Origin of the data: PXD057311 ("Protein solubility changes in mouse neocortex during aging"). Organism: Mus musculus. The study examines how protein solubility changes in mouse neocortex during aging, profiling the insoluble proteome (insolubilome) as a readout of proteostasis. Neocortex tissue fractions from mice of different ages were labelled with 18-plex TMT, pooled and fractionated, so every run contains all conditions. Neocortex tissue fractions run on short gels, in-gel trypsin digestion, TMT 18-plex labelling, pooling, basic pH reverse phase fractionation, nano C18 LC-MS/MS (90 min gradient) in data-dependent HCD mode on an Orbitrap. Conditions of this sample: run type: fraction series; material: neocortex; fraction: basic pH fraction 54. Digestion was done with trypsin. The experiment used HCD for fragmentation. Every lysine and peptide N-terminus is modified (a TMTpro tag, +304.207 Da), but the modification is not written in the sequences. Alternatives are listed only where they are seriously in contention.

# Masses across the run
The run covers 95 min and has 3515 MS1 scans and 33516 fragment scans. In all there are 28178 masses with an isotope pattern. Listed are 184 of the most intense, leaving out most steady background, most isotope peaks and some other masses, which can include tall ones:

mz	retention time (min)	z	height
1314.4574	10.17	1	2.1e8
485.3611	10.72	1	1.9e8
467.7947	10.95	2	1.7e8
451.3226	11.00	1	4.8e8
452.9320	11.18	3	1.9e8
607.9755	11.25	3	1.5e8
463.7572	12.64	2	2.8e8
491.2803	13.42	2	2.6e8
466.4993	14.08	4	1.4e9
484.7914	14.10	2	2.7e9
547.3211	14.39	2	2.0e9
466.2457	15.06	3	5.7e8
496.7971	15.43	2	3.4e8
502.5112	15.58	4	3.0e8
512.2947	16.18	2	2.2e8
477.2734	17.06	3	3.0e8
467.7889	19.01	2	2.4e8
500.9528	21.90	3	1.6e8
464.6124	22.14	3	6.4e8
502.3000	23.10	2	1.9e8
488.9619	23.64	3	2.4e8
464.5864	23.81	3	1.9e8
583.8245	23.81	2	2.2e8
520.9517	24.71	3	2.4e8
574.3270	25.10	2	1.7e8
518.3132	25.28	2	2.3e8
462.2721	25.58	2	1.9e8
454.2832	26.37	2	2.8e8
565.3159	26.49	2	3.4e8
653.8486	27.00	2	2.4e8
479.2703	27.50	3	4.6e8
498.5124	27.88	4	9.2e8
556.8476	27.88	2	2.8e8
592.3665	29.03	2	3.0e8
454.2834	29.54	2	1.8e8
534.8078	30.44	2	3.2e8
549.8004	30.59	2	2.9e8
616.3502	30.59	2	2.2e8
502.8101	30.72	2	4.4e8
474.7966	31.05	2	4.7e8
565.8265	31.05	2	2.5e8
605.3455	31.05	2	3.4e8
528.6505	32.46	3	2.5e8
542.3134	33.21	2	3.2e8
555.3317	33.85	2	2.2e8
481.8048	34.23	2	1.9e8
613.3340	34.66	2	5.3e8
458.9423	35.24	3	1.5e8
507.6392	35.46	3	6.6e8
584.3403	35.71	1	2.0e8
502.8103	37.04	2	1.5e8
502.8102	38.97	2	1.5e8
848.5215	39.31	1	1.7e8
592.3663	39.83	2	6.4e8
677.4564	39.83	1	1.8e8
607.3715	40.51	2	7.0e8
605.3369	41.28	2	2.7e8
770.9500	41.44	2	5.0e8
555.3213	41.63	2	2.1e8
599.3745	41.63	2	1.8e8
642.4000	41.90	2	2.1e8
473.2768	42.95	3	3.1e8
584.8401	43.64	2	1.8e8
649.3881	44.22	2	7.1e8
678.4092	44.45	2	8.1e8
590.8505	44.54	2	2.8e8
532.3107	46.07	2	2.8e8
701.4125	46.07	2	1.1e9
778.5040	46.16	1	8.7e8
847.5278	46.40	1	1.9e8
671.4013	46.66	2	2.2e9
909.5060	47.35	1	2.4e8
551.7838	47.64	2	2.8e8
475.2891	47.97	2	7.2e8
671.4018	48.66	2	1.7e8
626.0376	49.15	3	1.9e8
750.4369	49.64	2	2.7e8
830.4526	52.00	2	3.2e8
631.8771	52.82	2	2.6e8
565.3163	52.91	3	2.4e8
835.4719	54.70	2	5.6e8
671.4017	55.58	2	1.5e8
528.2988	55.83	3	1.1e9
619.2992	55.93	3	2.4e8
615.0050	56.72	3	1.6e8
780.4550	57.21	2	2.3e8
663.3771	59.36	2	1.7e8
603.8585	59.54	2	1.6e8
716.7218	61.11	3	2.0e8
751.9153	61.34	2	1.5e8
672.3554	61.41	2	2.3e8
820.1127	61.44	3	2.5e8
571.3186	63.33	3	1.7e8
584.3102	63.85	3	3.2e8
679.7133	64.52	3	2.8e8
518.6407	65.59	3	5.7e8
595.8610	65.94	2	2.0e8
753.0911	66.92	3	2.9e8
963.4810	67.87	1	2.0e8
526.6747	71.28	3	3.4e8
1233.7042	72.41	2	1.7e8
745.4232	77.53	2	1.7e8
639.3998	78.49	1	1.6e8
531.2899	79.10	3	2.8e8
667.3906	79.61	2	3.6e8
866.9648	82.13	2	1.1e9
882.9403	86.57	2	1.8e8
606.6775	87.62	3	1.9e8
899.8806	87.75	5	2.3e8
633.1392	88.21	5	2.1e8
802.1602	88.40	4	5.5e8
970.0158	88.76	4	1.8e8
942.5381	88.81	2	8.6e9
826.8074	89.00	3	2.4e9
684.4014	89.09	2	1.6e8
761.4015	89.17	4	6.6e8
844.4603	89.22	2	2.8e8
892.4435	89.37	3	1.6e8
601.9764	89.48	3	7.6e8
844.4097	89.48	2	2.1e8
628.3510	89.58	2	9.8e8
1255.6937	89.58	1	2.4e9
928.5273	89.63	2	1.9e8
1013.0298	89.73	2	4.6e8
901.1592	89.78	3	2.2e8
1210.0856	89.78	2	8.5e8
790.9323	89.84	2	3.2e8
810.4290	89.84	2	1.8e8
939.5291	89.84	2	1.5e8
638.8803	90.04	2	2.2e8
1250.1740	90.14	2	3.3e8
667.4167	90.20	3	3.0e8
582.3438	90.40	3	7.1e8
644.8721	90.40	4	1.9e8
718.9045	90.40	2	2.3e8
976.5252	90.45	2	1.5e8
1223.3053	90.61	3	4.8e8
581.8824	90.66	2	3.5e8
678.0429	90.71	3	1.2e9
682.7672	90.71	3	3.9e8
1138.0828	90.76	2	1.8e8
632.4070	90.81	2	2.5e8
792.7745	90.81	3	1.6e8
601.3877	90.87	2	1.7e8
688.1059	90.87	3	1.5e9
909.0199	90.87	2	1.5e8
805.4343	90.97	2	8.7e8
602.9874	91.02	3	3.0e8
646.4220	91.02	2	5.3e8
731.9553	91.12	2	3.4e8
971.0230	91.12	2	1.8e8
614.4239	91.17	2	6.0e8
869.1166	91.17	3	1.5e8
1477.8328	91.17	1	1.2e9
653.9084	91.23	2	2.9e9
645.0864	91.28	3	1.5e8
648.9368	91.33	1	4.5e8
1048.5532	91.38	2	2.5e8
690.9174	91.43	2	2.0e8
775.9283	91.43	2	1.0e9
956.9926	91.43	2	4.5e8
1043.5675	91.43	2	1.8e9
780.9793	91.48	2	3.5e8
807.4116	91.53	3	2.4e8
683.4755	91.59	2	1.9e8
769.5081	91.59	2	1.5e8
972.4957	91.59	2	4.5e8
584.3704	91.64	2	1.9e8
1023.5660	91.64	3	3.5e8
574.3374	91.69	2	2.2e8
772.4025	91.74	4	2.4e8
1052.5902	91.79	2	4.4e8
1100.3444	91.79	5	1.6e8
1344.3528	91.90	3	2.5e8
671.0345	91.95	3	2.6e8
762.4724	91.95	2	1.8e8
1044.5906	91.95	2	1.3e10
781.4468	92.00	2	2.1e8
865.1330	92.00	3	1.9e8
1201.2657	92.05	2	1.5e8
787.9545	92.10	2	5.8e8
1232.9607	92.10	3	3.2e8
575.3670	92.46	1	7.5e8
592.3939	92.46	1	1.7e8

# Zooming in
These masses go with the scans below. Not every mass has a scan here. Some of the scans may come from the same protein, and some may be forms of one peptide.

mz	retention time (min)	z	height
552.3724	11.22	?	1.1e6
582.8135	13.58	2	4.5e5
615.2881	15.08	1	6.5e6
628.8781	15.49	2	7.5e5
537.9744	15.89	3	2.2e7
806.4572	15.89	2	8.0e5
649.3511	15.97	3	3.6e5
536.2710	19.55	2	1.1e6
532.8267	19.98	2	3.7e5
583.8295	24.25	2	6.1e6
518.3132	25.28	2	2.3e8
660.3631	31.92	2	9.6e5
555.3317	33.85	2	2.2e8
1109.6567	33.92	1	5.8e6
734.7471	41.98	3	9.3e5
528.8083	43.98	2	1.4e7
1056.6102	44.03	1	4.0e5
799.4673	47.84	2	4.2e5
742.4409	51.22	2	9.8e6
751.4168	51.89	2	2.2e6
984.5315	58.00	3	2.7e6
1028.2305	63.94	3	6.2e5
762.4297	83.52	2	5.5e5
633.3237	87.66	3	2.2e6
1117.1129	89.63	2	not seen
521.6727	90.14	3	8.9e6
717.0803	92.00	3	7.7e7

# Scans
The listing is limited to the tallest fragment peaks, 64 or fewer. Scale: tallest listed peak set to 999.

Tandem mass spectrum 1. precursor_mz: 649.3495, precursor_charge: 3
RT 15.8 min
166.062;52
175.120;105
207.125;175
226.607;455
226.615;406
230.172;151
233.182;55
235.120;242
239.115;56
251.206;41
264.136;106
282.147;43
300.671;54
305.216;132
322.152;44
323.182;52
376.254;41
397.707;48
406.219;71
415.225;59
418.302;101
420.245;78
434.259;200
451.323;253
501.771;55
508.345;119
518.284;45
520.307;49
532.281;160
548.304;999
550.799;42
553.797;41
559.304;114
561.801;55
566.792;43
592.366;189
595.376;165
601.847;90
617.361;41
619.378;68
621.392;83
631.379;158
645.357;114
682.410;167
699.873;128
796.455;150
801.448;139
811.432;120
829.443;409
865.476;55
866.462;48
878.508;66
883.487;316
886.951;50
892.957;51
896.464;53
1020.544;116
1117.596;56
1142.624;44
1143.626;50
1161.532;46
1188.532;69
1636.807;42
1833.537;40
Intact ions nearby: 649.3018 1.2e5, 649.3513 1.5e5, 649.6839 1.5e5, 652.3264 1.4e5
Candidates:
#1 ENPPSPHSNSSGK [0.99]
From: Swi5-dependent recombination DNA repair protein 1 homolog (Sfr1, Q8BP27)
Labelled peaks: 207.125 = int. PH-CO | 235.120 = int. PH | 264.136 = int. PPS-H2O | 282.147 = int. PPS | 305.216 = cleaved tag | 322.152 = int. SPH | 434.259 = b1 | 451.323 = y1 | 501.771 = y7-H2O²⁺ | 508.345 = y2 | 520.307 = a2 | 532.281 = b7²⁺ | 548.304 = b2 | 559.304 = y8²⁺ | 566.792 = b8-H2O²⁺ | 595.376 = y3 | 617.361 = a3 | 645.357 = b3 | 682.410 = y4 | 699.873 = y11²⁺ | 796.455 = y5 | 801.448 = a5 | 811.432 = b5-H2O | 829.443 = b5 | 865.476 = y6-H2O | 866.462 = y6-NH3 | 883.487 = y6 | 1020.544 = y7 | 1117.596 = y8

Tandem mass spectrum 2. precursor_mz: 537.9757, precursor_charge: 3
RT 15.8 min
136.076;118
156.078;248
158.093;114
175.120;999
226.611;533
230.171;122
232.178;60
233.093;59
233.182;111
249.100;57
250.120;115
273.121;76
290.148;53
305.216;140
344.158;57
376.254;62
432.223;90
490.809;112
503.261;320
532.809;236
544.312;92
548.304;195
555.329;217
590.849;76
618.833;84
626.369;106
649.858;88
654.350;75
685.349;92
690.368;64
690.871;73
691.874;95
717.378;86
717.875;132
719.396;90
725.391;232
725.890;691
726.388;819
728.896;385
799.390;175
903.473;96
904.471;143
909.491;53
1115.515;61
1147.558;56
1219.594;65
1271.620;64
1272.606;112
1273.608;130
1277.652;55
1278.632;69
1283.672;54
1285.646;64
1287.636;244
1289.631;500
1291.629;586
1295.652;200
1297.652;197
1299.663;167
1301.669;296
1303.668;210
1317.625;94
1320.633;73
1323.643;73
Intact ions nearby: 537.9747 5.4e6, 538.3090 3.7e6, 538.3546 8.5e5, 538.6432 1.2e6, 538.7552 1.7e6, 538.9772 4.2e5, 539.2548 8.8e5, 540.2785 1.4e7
Candidates:
#1 AGDKEAAADR [0.99]
From: Contactin-2 (Cntn2, Q61330)
Labelled peaks: 158.093 = y1-NH3 | 175.120 = y1 | 273.121 = y2-NH3 | 290.148 = y2 | 305.216 = cleaved tag | 344.158 = y3-NH3 | 376.254 = b1 | 432.223 = y4 | 490.809 = b4²⁺ | 503.261 = y5 | 532.809 = y7²⁺ | 548.304 = b3 | 555.329 = b5²⁺ | 590.849 = b6²⁺ | 618.833 = y9²⁺ | 626.369 = b7²⁺ | 719.396 = b9²⁺

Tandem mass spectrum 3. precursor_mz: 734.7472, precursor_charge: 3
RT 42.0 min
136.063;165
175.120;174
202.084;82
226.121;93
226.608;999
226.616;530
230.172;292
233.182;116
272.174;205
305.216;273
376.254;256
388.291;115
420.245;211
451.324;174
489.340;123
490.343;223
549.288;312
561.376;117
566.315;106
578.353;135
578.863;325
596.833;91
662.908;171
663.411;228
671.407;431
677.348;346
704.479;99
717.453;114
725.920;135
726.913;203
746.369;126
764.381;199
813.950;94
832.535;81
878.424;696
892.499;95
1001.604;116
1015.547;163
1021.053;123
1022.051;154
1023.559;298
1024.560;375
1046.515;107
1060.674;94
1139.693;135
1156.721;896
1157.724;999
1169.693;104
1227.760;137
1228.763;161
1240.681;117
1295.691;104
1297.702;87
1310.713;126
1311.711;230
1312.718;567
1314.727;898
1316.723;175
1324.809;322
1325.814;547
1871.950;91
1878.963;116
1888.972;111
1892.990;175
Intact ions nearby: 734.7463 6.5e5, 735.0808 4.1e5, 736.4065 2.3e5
Candidates:
#1 DEQSNPAPQVQKPR [0.99]
From: Phosphatidylinositol 4,5-bisphosphate 3-kinase catalytic subunit delta isoform (Pik3cd, O35904)
Labelled peaks: 175.120 = y1 | 272.174 = y2 | 305.216 = cleaved tag | 420.245 = b1 | 549.288 = b2 | 578.863 = y7²⁺ | 662.908 = y9²⁺ | 663.411 = y9²⁺ iso1 | 677.348 = b3 | 704.479 = y3 | 746.369 = b4-H2O | 764.381 = b4 | 832.535 = y4 | 878.424 = b5 | 1046.515 = b7 | 1139.693 = y7-NH3 | 1156.721 = y7 | 1157.724 = y7 iso1 | 1227.760 = y8 | 1228.763 = y8 iso1 | 1324.809 = y9

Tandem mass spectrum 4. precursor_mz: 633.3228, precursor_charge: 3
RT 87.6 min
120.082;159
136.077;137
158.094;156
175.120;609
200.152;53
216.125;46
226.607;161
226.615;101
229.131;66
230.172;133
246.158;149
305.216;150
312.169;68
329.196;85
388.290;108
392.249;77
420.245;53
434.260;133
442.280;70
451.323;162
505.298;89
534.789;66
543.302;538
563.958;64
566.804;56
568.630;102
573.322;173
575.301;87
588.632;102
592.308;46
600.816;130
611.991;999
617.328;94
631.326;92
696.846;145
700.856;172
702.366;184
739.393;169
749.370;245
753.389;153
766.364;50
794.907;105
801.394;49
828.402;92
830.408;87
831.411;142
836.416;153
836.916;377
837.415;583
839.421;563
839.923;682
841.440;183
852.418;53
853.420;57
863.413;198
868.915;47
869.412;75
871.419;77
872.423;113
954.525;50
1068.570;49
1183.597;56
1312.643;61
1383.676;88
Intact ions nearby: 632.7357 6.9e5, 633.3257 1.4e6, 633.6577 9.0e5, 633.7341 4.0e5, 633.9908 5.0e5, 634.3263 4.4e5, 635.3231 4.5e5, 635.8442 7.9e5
Candidates:
#1 EAEDNIREMLM[+15.9949]AR [0.95]
From: Prefoldin subunit 1 (Pfdn1, Q9CWM4)
Labelled peaks: 158.094 = y1-NH3 | 175.120 = y1 | 229.131 = y2-NH3 | 246.158 = y2 | 305.216 = cleaved tag | 329.196 = y3-CH4SO | 434.260 = b1 | 442.280 = y4-CH4SO | 505.298 = b2 | 543.302 = y9-CH4SO²⁺ | 566.804 = b7²⁺ | 573.322 = y5-CH4SO | 575.301 = y9²⁺ | 611.991 = p-CH4SO³⁺ | 631.326 = b8²⁺ | 696.846 = b9²⁺ | 702.366 = y6-CH4SO | 749.370 = b4 | 753.389 = b10²⁺ | 766.364 = y6 | 853.420 = b12-H2O²⁺ | 863.413 = b5

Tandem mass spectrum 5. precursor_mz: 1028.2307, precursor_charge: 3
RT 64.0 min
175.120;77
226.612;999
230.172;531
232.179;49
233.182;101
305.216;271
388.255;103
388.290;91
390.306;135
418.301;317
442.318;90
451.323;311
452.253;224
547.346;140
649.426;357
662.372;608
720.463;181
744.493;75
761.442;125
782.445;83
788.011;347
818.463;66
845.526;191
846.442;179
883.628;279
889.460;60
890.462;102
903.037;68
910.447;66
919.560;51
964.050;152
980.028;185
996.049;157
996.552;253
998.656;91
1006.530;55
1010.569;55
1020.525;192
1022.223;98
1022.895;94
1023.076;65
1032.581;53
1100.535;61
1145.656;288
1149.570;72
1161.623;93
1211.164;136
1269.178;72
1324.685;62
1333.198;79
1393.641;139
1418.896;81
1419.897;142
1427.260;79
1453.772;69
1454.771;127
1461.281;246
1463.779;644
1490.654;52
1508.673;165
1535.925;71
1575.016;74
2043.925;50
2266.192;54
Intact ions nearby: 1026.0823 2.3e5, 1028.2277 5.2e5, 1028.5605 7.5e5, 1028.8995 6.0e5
Candidates:
#1 IEDVGSDEEDDSGKDKK [0.99]
From: Heat shock protein HSP 90-beta (Hsp90ab1, P11499)
Labelled peaks: 305.216 = cleaved tag | 390.306 = a1 | 418.301 = b1 | 442.318 = y2²⁺ | 451.323 = y1 | 547.346 = b2 | 662.372 = b3 | 744.493 = y5²⁺ | 761.442 = b4 | 788.011 = y6²⁺ | 818.463 = b5 | 845.526 = y7²⁺ | 883.628 = y2 | 903.037 = y8²⁺ | 998.656 = y3 | 1020.525 = b7 | 1022.223 = p-H2O³⁺ | 1023.076 = y10-H2O²⁺ | 1100.535 = b15²⁺ | 1149.570 = b8 | 1161.623 = y13²⁺ | 1211.164 = y14²⁺ | 1324.685 = y16-NH3²⁺ | 1333.198 = y16²⁺ | 1393.641 = b10 | 1490.654 = b11-H2O | 1508.673 = b11 | 1575.016 = y6

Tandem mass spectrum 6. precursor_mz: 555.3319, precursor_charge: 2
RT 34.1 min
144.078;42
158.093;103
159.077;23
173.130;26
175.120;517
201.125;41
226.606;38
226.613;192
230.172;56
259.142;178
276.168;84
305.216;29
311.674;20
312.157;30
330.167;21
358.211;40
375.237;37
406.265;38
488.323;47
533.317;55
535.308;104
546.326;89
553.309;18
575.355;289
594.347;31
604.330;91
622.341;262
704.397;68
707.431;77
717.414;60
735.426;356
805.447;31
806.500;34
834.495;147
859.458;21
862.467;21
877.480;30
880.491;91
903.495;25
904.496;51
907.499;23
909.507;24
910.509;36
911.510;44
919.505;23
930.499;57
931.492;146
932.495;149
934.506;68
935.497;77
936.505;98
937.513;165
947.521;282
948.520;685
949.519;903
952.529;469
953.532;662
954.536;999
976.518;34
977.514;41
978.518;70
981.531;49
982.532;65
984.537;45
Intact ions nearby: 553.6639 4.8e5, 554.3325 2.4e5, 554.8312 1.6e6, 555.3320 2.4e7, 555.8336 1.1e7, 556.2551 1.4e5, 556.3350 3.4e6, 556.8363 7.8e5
Candidates:
#1 TESLVTR [0.99]
From: Amino acid transporter heavy chain SLC3A2 (Slc3a2, P10852)
Labelled peaks: 158.093 = y1-NH3 | 175.120 = y1 | 259.142 = y2-NH3 | 276.168 = y2 | 305.216 = cleaved tag | 312.157 = int. ESL-H2O | 330.167 = int. ESL | 358.211 = y3-NH3 | 375.237 = y3 | 406.265 = b1 | 488.323 = y4 | 535.308 = b2 | 546.326 = p-H2O²⁺ | 575.355 = y5 | 594.347 = a3 | 604.330 = b3-H2O | 622.341 = b3 | 704.397 = y6 | 707.431 = a4 | 717.414 = b4-H2O | 735.426 = b4 | 806.500 = a5 | 834.495 = b5

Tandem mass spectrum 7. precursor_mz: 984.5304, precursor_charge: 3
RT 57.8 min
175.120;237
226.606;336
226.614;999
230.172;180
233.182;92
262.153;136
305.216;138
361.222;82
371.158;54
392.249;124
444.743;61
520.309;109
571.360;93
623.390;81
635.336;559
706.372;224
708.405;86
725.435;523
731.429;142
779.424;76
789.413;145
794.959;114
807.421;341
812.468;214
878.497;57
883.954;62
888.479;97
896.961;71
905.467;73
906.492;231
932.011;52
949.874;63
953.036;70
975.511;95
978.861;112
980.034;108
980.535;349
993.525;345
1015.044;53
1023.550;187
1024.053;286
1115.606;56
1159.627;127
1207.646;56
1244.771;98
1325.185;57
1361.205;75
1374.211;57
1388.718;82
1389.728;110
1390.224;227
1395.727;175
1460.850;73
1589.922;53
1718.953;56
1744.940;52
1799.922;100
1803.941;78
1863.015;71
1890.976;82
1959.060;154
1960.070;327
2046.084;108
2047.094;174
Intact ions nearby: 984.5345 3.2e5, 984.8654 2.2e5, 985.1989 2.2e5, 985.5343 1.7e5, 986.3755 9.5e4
Candidates:
#1 SQDATVSPGSEQSEKSPGPIVSR [0.99]
From: Zinc finger C3HC-type protein 1 (Zc3hc1, Q80YV2)
Labelled peaks: 175.120 = y1 | 262.153 = y2 | 305.216 = cleaved tag | 361.222 = y3 | 371.158 = int. PGSE | 392.249 = b1 | 520.309 = b2 | 571.360 = y5 | 635.336 = b3 | 706.372 = b4 | 708.405 = y7-NH3 | 725.435 = y7 | 779.424 = a5 | 789.413 = b5-H2O | 794.959 = y12²⁺ | 807.421 = b5 | 812.468 = y8 | 878.497 = a6 | 888.479 = b6-H2O | 906.492 = b6 | 975.511 = b7-H2O | 978.861 = p-NH3³⁺ | 980.034 = y16²⁺ | 993.525 = b7 | 1015.044 = y17-NH3²⁺ | 1023.550 = y17²⁺ | 1024.053 = y17²⁺ iso1 | 1207.646 = y21-H2O²⁺ | 1244.771 = y9 | 1460.850 = y11 | 1959.060 = y16 | 1960.070 = y16 iso1 | 2046.084 = y17 | 2047.094 = y17 iso1

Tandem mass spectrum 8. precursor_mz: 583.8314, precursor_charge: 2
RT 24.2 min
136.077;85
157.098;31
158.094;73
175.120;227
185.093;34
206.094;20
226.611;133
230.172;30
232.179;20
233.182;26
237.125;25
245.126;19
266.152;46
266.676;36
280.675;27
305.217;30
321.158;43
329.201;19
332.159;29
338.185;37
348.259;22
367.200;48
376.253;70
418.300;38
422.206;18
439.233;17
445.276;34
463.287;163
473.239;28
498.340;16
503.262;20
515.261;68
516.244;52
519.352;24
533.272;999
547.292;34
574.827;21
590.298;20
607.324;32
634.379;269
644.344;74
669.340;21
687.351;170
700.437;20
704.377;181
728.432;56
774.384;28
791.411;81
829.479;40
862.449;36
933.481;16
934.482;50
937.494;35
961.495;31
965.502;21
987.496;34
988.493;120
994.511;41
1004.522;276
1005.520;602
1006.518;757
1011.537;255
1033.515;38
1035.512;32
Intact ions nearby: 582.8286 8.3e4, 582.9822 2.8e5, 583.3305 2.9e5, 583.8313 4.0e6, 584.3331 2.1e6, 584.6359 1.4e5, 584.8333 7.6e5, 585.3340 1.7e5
Candidates:
#1 ASPPATYR [0.99]
From: Contactin-2 (Cntn2, Q61330)
Labelled peaks: 136.077 = immonium Y | 158.094 = y1-NH3 | 175.120 = y1 | 266.152 = int. PPA | 305.217 = cleaved tag | 321.158 = y2-NH3 | 338.185 = y2 | 348.259 = a1 | 367.200 = int. PPAT | 376.253 = b1 | 422.206 = y3-NH3 | 439.233 = y3 | 445.276 = b2-H2O | 463.287 = b2 | 574.827 = p-H2O²⁺ | 590.298 = y5-NH3 | 607.324 = y5 | 687.351 = y6-NH3 | 700.437 = a5 | 704.377 = y6 | 728.432 = b5 | 774.384 = y7-NH3 | 791.411 = y7 | 829.479 = b6

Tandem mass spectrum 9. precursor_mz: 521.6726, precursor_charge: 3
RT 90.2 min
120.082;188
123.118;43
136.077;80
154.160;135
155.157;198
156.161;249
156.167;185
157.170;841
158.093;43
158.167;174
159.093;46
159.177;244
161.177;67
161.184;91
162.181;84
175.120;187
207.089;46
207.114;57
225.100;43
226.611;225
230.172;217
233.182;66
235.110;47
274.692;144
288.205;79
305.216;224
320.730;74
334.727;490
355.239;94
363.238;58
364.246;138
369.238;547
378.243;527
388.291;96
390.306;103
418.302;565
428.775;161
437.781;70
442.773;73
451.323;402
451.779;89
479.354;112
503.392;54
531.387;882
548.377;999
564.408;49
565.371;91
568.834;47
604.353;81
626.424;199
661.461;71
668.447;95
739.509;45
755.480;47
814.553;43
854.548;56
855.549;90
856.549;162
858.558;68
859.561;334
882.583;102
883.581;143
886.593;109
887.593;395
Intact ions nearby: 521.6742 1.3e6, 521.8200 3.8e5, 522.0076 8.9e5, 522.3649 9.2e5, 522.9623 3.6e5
Candidates:
#1 LLHSFLPK [0.99]
From: Acyl-coenzyme A thioesterase 9, mitochondrial (Acot9, Q9R0X4) (or a close relative)
Labelled peaks: 120.082 = immonium F | 207.089 = int. HS-H2O | 207.114 = int. SF-CO | 225.100 = int. HS | 235.110 = int. SF | 274.692 = y2²⁺ | 305.216 = cleaved tag | 334.727 = b3²⁺ | 369.238 = b4-H2O²⁺ | 378.243 = b4²⁺ | 390.306 = a1 | 418.302 = b1 | 442.773 = b5-H2O²⁺ | 451.323 = y1 | 451.779 = b5²⁺ | 503.392 = a2 | 531.387 = b2 | 548.377 = y2 | 661.461 = y3 | 668.447 = b3 | 755.480 = b4

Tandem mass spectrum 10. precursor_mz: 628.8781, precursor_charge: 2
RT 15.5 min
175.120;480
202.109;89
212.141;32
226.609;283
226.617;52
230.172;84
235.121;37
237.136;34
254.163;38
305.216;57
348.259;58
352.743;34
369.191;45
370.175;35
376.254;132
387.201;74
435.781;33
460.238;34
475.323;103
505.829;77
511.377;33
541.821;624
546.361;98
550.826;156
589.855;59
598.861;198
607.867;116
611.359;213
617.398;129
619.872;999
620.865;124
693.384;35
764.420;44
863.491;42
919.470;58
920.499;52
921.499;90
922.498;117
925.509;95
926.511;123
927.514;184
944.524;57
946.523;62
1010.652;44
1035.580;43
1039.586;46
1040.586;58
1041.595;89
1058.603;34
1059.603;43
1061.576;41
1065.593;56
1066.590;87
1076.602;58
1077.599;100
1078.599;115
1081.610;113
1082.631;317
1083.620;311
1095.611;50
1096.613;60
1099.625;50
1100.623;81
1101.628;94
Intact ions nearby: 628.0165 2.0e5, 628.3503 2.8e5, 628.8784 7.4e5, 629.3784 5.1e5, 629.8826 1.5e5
Candidates:
#1 AVAAPRPDR [0.98]
From: Cold shock domain-containing protein E1 (Csde1, Q91W50)
Labelled peaks: 175.120 = y1 | 254.163 = int. PR | 305.216 = cleaved tag | 348.259 = a1 | 369.191 = y3-H2O | 370.175 = y3-NH3 | 376.254 = b1 | 387.201 = y3 | 435.781 = b6²⁺ | 475.323 = b2 | 541.821 = b8²⁺ | 546.361 = b3 | 617.398 = b4 | 619.872 = p-H2O²⁺ | 693.384 = y6-H2O | 764.420 = y7-H2O | 863.491 = y8-H2O | 1082.631 = b8

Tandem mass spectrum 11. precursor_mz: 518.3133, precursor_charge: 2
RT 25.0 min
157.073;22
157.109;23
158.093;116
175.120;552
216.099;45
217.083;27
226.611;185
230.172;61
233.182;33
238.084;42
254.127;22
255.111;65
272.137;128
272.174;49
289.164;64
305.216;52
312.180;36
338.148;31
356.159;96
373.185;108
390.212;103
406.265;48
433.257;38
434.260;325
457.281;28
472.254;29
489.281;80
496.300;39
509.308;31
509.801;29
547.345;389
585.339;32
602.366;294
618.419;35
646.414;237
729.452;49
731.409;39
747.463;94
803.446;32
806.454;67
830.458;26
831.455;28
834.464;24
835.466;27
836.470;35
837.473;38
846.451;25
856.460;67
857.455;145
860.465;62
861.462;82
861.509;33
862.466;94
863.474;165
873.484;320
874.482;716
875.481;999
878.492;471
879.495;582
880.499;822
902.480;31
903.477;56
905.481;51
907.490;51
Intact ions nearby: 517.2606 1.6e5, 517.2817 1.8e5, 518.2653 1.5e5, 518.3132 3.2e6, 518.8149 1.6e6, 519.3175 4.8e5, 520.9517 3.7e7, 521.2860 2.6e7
Candidates:
#1 ELVGRAS [0.65]
From: Protein diaphanous homolog 1 (Diaph1, O08808), if the peptide is right
Labelled peaks: 305.216 = cleaved tag | 373.185 = y4-NH3 | 390.212 = y4 | 406.265 = a1 | 434.260 = b1 | 457.281 = b6-NH3²⁺ | 472.254 = y5-NH3 | 489.281 = y5 | 509.308 = p-H2O²⁺ | 509.801 = p-NH3²⁺ | 547.345 = b2 | 585.339 = y6-NH3 | 602.366 = y6 | 618.419 = a3 | 646.414 = b3

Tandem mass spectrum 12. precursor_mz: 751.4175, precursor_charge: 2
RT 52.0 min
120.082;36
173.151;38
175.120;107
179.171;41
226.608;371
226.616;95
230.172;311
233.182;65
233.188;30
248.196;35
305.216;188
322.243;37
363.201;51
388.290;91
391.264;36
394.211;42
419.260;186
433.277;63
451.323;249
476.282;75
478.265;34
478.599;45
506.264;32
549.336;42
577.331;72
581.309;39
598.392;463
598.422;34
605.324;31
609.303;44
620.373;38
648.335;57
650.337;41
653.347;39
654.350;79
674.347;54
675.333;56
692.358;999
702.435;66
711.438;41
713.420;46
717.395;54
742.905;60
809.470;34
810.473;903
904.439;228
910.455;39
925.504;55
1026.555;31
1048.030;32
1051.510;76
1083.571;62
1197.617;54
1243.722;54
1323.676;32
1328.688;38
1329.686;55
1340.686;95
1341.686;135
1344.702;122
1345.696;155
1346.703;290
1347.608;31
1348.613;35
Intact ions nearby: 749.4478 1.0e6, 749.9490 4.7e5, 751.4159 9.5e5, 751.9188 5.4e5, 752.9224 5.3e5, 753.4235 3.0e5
Candidates:
#1 NGTDPDFK [0.99]
From: Protein diaphanous homolog 1 (Diaph1, O08808)
Labelled peaks: 120.082 = immonium F | 305.216 = cleaved tag | 391.264 = a1 | 419.260 = b1 | 451.323 = y1 | 476.282 = b2 | 549.336 = a3 | 577.331 = b3 | 598.392 = y2 | 674.347 = b4-H2O | 675.333 = b4-NH3 | 692.358 = b4 | 713.420 = y3 | 742.905 = p-NH3²⁺ | 810.473 = y4 | 904.439 = b6 | 925.504 = y5 | 1026.555 = y6 | 1051.510 = b7 | 1083.571 = y7

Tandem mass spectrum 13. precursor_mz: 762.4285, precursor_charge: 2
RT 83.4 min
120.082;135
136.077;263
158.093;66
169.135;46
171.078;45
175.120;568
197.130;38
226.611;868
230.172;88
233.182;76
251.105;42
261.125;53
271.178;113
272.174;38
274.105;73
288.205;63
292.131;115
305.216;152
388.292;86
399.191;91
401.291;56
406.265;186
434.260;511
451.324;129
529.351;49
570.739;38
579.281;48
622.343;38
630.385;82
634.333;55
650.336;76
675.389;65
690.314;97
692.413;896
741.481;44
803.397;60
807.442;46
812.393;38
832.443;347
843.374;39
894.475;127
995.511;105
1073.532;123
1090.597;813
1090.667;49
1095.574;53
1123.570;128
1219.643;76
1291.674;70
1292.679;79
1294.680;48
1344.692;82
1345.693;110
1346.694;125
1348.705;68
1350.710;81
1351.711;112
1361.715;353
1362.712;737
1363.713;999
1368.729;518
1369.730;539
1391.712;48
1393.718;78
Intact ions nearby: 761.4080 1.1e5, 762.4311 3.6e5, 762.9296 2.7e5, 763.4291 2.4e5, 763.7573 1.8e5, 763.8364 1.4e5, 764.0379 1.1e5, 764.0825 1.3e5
Candidates:
#1 EPVSDYQILR [0.99]
From: Transcription initiation factor TFIID subunit 8 (Taf8, Q9EQH4)
Labelled peaks: 136.077 = immonium Y | 158.093 = y1-NH3 | 175.120 = y1 | 271.178 = y2-NH3 | 288.205 = y2 | 305.216 = cleaved tag | 399.191 = int. PVSD | 401.291 = y3 | 406.265 = a1 | 434.260 = b1 | 529.351 = y4 | 630.385 = b3 | 675.389 = y5-NH3 | 690.314 = int. PVSDYQ | 692.413 = y5 | 807.442 = y6 | 832.443 = b5 | 894.475 = y7 | 995.511 = b6 | 1090.597 = y9 | 1095.574 = a7 | 1123.570 = b7

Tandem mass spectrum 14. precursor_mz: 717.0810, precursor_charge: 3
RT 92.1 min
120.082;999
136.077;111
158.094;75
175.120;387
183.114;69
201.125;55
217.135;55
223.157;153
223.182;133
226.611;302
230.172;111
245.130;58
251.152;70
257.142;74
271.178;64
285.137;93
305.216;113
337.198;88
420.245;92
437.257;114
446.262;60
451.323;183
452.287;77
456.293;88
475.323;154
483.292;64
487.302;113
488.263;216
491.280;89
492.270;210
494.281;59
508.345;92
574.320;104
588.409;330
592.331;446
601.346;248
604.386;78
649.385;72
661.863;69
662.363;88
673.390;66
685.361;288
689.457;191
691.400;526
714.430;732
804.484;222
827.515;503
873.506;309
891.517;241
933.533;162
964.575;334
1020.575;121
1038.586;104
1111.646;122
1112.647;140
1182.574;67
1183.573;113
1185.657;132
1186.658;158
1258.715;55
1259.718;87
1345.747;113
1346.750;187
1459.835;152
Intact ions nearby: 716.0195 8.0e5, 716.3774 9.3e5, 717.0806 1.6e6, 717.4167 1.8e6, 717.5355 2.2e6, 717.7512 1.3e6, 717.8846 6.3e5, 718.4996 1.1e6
Candidates:
#1 DATVLSFFHILNGAALR [0.99]
From: Leucine-rich PPR motif-containing protein, mitochondrial (Lrpprc, Q6PB66)
Labelled peaks: 120.082 = immonium F | 158.094 = y1-NH3 | 175.120 = y1 | 183.114 = int. TV-H2O | 201.125 = int. TV | 223.157 = int. HI-CO | 251.152 = int. HI | 257.142 = int. FH-CO | 271.178 = y2-NH3 | 285.137 = int. FH | 305.216 = cleaved tag | 420.245 = b1 | 487.302 = y5 | 491.280 = b2 | 574.320 = b3-H2O | 592.331 = b3 | 601.346 = y6 | 661.863 = b9²⁺ | 662.363 = b9²⁺ iso1 | 673.390 = b4-H2O | 691.400 = b4 | 714.430 = y7 | 804.484 = b5 | 827.515 = y8 | 873.506 = b6-H2O | 891.517 = b6 | 964.575 = y9 | 1020.575 = b7-H2O | 1038.586 = b7 | 1111.646 = y10 | 1112.647 = y10 iso1 | 1185.657 = b8 | 1186.658 = b8 iso1 | 1258.715 = y11 | 1345.747 = y12

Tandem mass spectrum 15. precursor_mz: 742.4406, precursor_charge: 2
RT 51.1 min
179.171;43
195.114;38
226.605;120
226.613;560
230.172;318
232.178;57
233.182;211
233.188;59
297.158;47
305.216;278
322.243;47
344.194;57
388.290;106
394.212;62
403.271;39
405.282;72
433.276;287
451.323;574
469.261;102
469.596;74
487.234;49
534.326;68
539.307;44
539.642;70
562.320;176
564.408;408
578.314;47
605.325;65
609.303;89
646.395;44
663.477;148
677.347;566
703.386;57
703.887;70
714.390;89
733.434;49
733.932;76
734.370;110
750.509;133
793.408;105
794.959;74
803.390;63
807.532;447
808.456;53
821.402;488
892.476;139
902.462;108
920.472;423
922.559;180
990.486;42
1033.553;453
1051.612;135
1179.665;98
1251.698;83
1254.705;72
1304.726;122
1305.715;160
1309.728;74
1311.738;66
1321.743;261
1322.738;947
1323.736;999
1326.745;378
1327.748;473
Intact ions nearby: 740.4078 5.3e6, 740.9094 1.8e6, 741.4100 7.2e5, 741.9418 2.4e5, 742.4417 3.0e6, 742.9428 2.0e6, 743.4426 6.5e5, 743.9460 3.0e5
Candidates:
#1 QEDGSVLK [0.99]
From: Protein-glutamine gamma-glutamyltransferase 2 (Tgm2, P21981)
Labelled peaks: 305.216 = cleaved tag | 405.282 = a1 | 433.276 = b1 | 451.323 = y1 | 534.326 = a2 | 562.320 = b2 | 564.408 = y2 | 663.477 = y3 | 677.347 = b3 | 733.434 = p-H2O²⁺ | 733.932 = p-NH3²⁺ | 734.370 = b4 | 750.509 = y4 | 793.408 = a5 | 803.390 = b5-H2O | 807.532 = y5 | 821.402 = b5 | 892.476 = a6 | 902.462 = b6-H2O | 920.472 = b6 | 922.559 = y6 | 1033.553 = b7 | 1051.612 = y7

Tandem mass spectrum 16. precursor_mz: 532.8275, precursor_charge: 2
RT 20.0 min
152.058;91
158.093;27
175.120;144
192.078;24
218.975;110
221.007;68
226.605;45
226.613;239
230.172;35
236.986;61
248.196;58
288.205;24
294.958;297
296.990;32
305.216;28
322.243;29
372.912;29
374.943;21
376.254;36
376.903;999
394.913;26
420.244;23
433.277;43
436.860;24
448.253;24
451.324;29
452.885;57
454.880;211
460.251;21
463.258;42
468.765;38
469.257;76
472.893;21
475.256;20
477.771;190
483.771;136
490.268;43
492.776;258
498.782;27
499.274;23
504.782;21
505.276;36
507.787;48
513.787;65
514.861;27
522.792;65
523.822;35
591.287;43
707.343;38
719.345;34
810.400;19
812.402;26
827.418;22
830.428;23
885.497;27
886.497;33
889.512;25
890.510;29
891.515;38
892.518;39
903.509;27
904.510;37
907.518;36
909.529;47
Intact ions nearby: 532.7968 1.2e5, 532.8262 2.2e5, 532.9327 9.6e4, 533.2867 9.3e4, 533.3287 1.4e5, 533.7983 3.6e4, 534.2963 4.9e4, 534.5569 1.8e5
Candidates: no peptide assigned

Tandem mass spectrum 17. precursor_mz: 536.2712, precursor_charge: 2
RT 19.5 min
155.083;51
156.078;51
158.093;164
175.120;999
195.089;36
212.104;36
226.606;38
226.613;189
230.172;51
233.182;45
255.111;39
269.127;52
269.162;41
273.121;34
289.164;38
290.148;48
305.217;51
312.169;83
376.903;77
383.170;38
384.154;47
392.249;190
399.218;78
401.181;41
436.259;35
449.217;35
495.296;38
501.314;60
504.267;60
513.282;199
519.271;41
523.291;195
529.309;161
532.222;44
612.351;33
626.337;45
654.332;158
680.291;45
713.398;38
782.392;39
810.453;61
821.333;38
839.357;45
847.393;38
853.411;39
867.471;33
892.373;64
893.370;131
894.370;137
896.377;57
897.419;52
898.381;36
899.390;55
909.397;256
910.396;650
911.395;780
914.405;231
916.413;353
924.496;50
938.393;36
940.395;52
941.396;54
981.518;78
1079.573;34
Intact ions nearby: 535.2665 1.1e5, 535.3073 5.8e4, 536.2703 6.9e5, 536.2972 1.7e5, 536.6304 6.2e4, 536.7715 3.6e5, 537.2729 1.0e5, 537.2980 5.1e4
Candidates: not identified

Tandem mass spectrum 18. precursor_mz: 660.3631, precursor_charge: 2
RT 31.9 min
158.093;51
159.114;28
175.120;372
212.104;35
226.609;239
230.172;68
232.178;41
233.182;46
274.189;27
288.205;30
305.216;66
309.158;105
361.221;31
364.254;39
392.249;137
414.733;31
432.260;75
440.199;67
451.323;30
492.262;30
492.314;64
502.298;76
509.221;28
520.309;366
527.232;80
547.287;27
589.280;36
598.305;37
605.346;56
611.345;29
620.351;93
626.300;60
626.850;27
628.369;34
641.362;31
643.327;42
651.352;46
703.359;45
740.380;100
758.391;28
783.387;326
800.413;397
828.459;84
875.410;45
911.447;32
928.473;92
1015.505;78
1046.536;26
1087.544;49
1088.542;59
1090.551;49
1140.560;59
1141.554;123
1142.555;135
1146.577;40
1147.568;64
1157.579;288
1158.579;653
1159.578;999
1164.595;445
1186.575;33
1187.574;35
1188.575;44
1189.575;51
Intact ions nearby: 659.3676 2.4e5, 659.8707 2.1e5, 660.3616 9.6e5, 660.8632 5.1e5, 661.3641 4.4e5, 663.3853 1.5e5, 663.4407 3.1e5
Candidates:
#1 SQPPNMSVR [0.99]
From: Myelin transcription factor 1-like protein (Myt1l, P97500)
Labelled peaks: 158.093 = y1-NH3 | 175.120 = y1 | 274.189 = y2 | 305.216 = cleaved tag | 309.158 = int. PPN | 361.221 = y3 | 364.254 = a1 | 392.249 = b1 | 440.199 = int. PPNM | 492.262 = y4 | 492.314 = a2 | 502.298 = b2-H2O | 520.309 = b2 | 527.232 = int. PPNMS | 589.280 = y5-NH3 | 626.300 = int. PPNMSV | 651.352 = p-H2O²⁺ | 703.359 = y6 | 783.387 = y7-NH3 | 800.413 = y7 | 828.459 = b5 | 911.447 = y8-NH3 | 928.473 = y8 | 1046.536 = b7

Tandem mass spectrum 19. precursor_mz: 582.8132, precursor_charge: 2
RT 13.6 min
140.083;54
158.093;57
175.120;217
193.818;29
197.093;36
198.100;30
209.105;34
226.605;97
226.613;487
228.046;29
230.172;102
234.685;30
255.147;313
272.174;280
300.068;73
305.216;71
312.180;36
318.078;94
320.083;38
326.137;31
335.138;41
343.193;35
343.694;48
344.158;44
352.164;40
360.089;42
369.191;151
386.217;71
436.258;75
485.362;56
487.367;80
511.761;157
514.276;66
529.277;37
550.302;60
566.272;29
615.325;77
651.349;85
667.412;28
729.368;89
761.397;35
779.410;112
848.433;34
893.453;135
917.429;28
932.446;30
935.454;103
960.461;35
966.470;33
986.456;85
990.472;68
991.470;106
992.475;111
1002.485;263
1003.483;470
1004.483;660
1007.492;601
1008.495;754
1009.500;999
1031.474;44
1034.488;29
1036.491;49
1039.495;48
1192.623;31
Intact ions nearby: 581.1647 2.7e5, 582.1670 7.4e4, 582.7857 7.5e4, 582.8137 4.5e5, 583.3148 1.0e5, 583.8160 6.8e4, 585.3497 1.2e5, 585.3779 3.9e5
Candidates:
#1 MNTQNPR [0.99]
From: Inositol polyphosphate 5-phosphatase OCRL (Ocrl, Q6NVF0)
Labelled peaks: 158.093 = y1-NH3 | 175.120 = y1 | 255.147 = y2-NH3 | 272.174 = y2 | 305.216 = cleaved tag | 344.158 = int. NTQ | 369.191 = y3-NH3 | 386.217 = y3 | 436.258 = b1 | 514.276 = y4 | 550.302 = b2 | 615.325 = y5 | 651.349 = b3 | 729.368 = y6 | 761.397 = b4-H2O | 779.410 = b4 | 893.453 = b5

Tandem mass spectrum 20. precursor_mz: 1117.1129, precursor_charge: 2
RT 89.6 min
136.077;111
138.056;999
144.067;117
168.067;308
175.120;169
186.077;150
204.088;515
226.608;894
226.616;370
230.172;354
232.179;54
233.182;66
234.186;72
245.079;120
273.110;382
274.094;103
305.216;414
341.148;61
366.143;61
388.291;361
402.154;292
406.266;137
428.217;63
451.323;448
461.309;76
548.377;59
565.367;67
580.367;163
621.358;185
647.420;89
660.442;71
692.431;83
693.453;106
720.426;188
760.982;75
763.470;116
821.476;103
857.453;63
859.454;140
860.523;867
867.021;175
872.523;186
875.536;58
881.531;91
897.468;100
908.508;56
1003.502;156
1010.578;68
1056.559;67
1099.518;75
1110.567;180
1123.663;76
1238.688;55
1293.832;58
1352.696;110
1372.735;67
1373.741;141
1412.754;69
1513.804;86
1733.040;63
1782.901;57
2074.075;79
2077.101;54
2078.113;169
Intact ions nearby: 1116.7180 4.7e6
Candidates:
#1 TSQVTSSDLESTLEK [0.99]
From: Leucine-rich PPR motif-containing protein, mitochondrial (Lrpprc, Q6PB66)
Labelled peaks: 305.216 = cleaved tag | 406.266 = b1 | 451.323 = y1 | 580.367 = y2 | 621.358 = b3 | 692.431 = a4 | 693.453 = y3 | 720.426 = b4 | 821.476 = b5 | 881.531 = y5 | 908.508 = b6 | 1010.578 = y6 | 1110.567 = b8 | 1123.663 = y7 | 1238.688 = y8 | 1352.696 = b10 | 1412.754 = y10 | 1513.804 = y11 | 1782.901 = b14

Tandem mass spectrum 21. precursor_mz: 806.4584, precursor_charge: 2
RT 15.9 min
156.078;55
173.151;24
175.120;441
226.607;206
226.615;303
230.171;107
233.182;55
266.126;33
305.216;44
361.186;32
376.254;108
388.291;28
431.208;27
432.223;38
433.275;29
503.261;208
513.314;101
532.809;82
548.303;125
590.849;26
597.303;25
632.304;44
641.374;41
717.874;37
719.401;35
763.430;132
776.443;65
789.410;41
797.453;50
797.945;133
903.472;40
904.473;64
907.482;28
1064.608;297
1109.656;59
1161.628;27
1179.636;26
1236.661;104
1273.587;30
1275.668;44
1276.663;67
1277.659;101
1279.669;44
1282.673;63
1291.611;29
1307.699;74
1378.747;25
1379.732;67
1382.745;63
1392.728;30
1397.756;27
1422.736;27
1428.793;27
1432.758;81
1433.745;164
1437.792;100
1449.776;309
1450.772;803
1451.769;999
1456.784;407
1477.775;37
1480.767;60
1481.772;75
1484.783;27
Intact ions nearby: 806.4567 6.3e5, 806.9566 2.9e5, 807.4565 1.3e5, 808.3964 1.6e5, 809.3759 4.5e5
Same neutral mass as scan 2, at another charge and at about the same time. Recurring here: scan 2's b1, b3, b6²⁺, b9²⁺, y1, y4, y5 and y7²⁺.
Candidates:
#1 AGDKEAAADR [0.99]
From: Contactin-2 (Cntn2, Q61330)
Labelled peaks: 175.120 = y1 | 305.216 = cleaved tag | 361.186 = y3 | 376.254 = b1 | 432.223 = y4 | 433.275 = b2 | 503.261 = y5 | 532.809 = y7²⁺ | 548.303 = b3 | 590.849 = b6²⁺ | 632.304 = y6 | 719.401 = b9²⁺ | 797.453 = p-H2O²⁺ | 797.945 = p-NH3²⁺ | 1064.608 = y7 | 1109.656 = b5 | 1161.628 = y8-H2O | 1179.636 = y8 | 1236.661 = y9 | 1437.792 = b9

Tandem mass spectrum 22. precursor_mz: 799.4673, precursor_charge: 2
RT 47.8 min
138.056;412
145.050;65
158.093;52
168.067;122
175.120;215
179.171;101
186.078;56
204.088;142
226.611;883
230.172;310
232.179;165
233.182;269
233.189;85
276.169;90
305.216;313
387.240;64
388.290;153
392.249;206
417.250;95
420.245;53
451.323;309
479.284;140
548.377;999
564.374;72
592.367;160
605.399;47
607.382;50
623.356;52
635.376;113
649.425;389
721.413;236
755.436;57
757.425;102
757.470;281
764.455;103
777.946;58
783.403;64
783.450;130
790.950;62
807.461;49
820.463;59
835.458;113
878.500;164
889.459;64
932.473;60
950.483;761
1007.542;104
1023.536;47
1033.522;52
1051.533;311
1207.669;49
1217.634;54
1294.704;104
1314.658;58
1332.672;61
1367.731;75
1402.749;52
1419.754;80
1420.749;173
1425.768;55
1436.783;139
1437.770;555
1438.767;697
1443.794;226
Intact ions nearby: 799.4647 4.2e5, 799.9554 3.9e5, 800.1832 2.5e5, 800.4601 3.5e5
Candidates:
#1 SSLENNTPK [0.90]
From: Raftlin (Rftn1, Q8C4D5)
Labelled peaks: 305.216 = cleaved tag | 392.249 = b1 | 451.323 = y1 | 479.284 = b2 | 548.377 = y2 | 564.374 = a3 | 592.367 = b3 | 649.425 = y3 | 721.413 = b4 | 790.950 = p-NH3²⁺ | 807.461 = a5 | 835.458 = b5 | 932.473 = b6-NH3 | 1033.522 = b7-NH3

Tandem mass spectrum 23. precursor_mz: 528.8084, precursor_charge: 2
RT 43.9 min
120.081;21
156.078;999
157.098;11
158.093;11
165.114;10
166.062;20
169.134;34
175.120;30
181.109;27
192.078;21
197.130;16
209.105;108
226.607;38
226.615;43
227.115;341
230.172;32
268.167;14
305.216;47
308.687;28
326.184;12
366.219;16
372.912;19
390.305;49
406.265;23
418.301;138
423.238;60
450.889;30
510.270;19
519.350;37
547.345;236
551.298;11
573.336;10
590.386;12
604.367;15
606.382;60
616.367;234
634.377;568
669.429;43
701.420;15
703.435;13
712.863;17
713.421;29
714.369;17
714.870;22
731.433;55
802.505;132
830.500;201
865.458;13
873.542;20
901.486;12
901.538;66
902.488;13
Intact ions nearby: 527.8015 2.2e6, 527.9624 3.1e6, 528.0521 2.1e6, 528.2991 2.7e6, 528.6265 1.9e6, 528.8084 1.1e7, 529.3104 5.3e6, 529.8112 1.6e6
Candidates:
#1 LESPVAH [0.99]
From: E3 ubiquitin-protein ligase synoviolin (Syvn1, Q9DBY1)
Labelled peaks: 156.078 = y1 | 169.134 = int. PV-CO | 197.130 = int. PV | 209.105 = y2-H2O | 227.115 = y2 | 268.167 = int. PVA | 305.216 = cleaved tag | 326.184 = y3 | 390.305 = a1 | 418.301 = b1 | 423.238 = y4 | 510.270 = y5 | 519.350 = a2 | 547.345 = b2 | 606.382 = a3 | 616.367 = b3-H2O | 634.377 = b3 | 703.435 = a4 | 713.421 = b4-H2O | 731.433 = b4 | 802.505 = a5 | 830.500 = b5 | 873.542 = a6 | 901.538 = b6

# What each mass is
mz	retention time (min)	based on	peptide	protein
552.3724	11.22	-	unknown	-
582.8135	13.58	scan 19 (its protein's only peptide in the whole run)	MNTQNPR	Ocrl (rests on one peptide)
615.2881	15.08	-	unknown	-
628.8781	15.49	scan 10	AVAAPRPDR	Csde1
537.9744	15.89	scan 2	AGDKEAAADR	Cntn2
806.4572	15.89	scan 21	AGDKEAAADR	Cntn2
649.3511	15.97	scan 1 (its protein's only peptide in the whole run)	ENPPSPHSNSSGK	Sfr1 (rests on one peptide)
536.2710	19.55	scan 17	unknown	-
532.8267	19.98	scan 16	unknown	-
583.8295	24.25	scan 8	ASPPATYR	Cntn2
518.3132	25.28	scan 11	ELVGRAS (uncertain)	Diaph1, if the peptide is right
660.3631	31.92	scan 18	SQPPNMSVR	Myt1l
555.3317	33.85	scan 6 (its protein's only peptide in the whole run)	TESLVTR	Slc3a2 (rests on one peptide)
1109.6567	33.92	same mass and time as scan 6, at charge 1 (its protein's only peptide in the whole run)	TESLVTR	Slc3a2 (rests on one peptide)
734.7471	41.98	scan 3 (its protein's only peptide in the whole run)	DEQSNPAPQVQKPR	Pik3cd (rests on one peptide)
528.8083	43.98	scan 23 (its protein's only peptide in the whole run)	LESPVAH	Syvn1 (rests on one peptide)
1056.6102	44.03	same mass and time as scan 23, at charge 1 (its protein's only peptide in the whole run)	LESPVAH	Syvn1 (rests on one peptide)
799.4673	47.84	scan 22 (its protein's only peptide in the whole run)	SSLENNTPK	Rftn1 (rests on one peptide)
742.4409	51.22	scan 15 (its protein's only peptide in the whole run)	QEDGSVLK	Tgm2 (rests on one peptide)
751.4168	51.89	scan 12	NGTDPDFK	Diaph1
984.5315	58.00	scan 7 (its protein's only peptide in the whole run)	SQDATVSPGSEQSEKSPGPIVSR	Zc3hc1 (rests on one peptide)
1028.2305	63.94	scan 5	IEDVGSDEEDDSGKDKK	Hsp90ab1
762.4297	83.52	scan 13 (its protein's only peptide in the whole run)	EPVSDYQILR	Taf8 (rests on one peptide)
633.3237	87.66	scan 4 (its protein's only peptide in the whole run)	EAEDNIREMLM[+15.9949]AR	Pfdn1 (rests on one peptide)
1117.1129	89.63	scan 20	TSQVTSSDLESTLEK	Lrpprc
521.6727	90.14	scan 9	LLHSFLPK	Acot9 (or a close relative)
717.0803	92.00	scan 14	DATVLSFFHILNGAALR	Lrpprc

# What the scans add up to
- Scans 2, 8 and 21: 2 peptides of Contactin-2 (Cntn2, Q61330). These scans cover residues 67-74 and 856-865 of its 1040 residues.
- Scans 14 and 20: 2 peptides of Leucine-rich PPR motif-containing protein, mitochondrial (Lrpprc, Q6PB66). These scans cover residues 655-669 and 782-798 of its 1392 residues.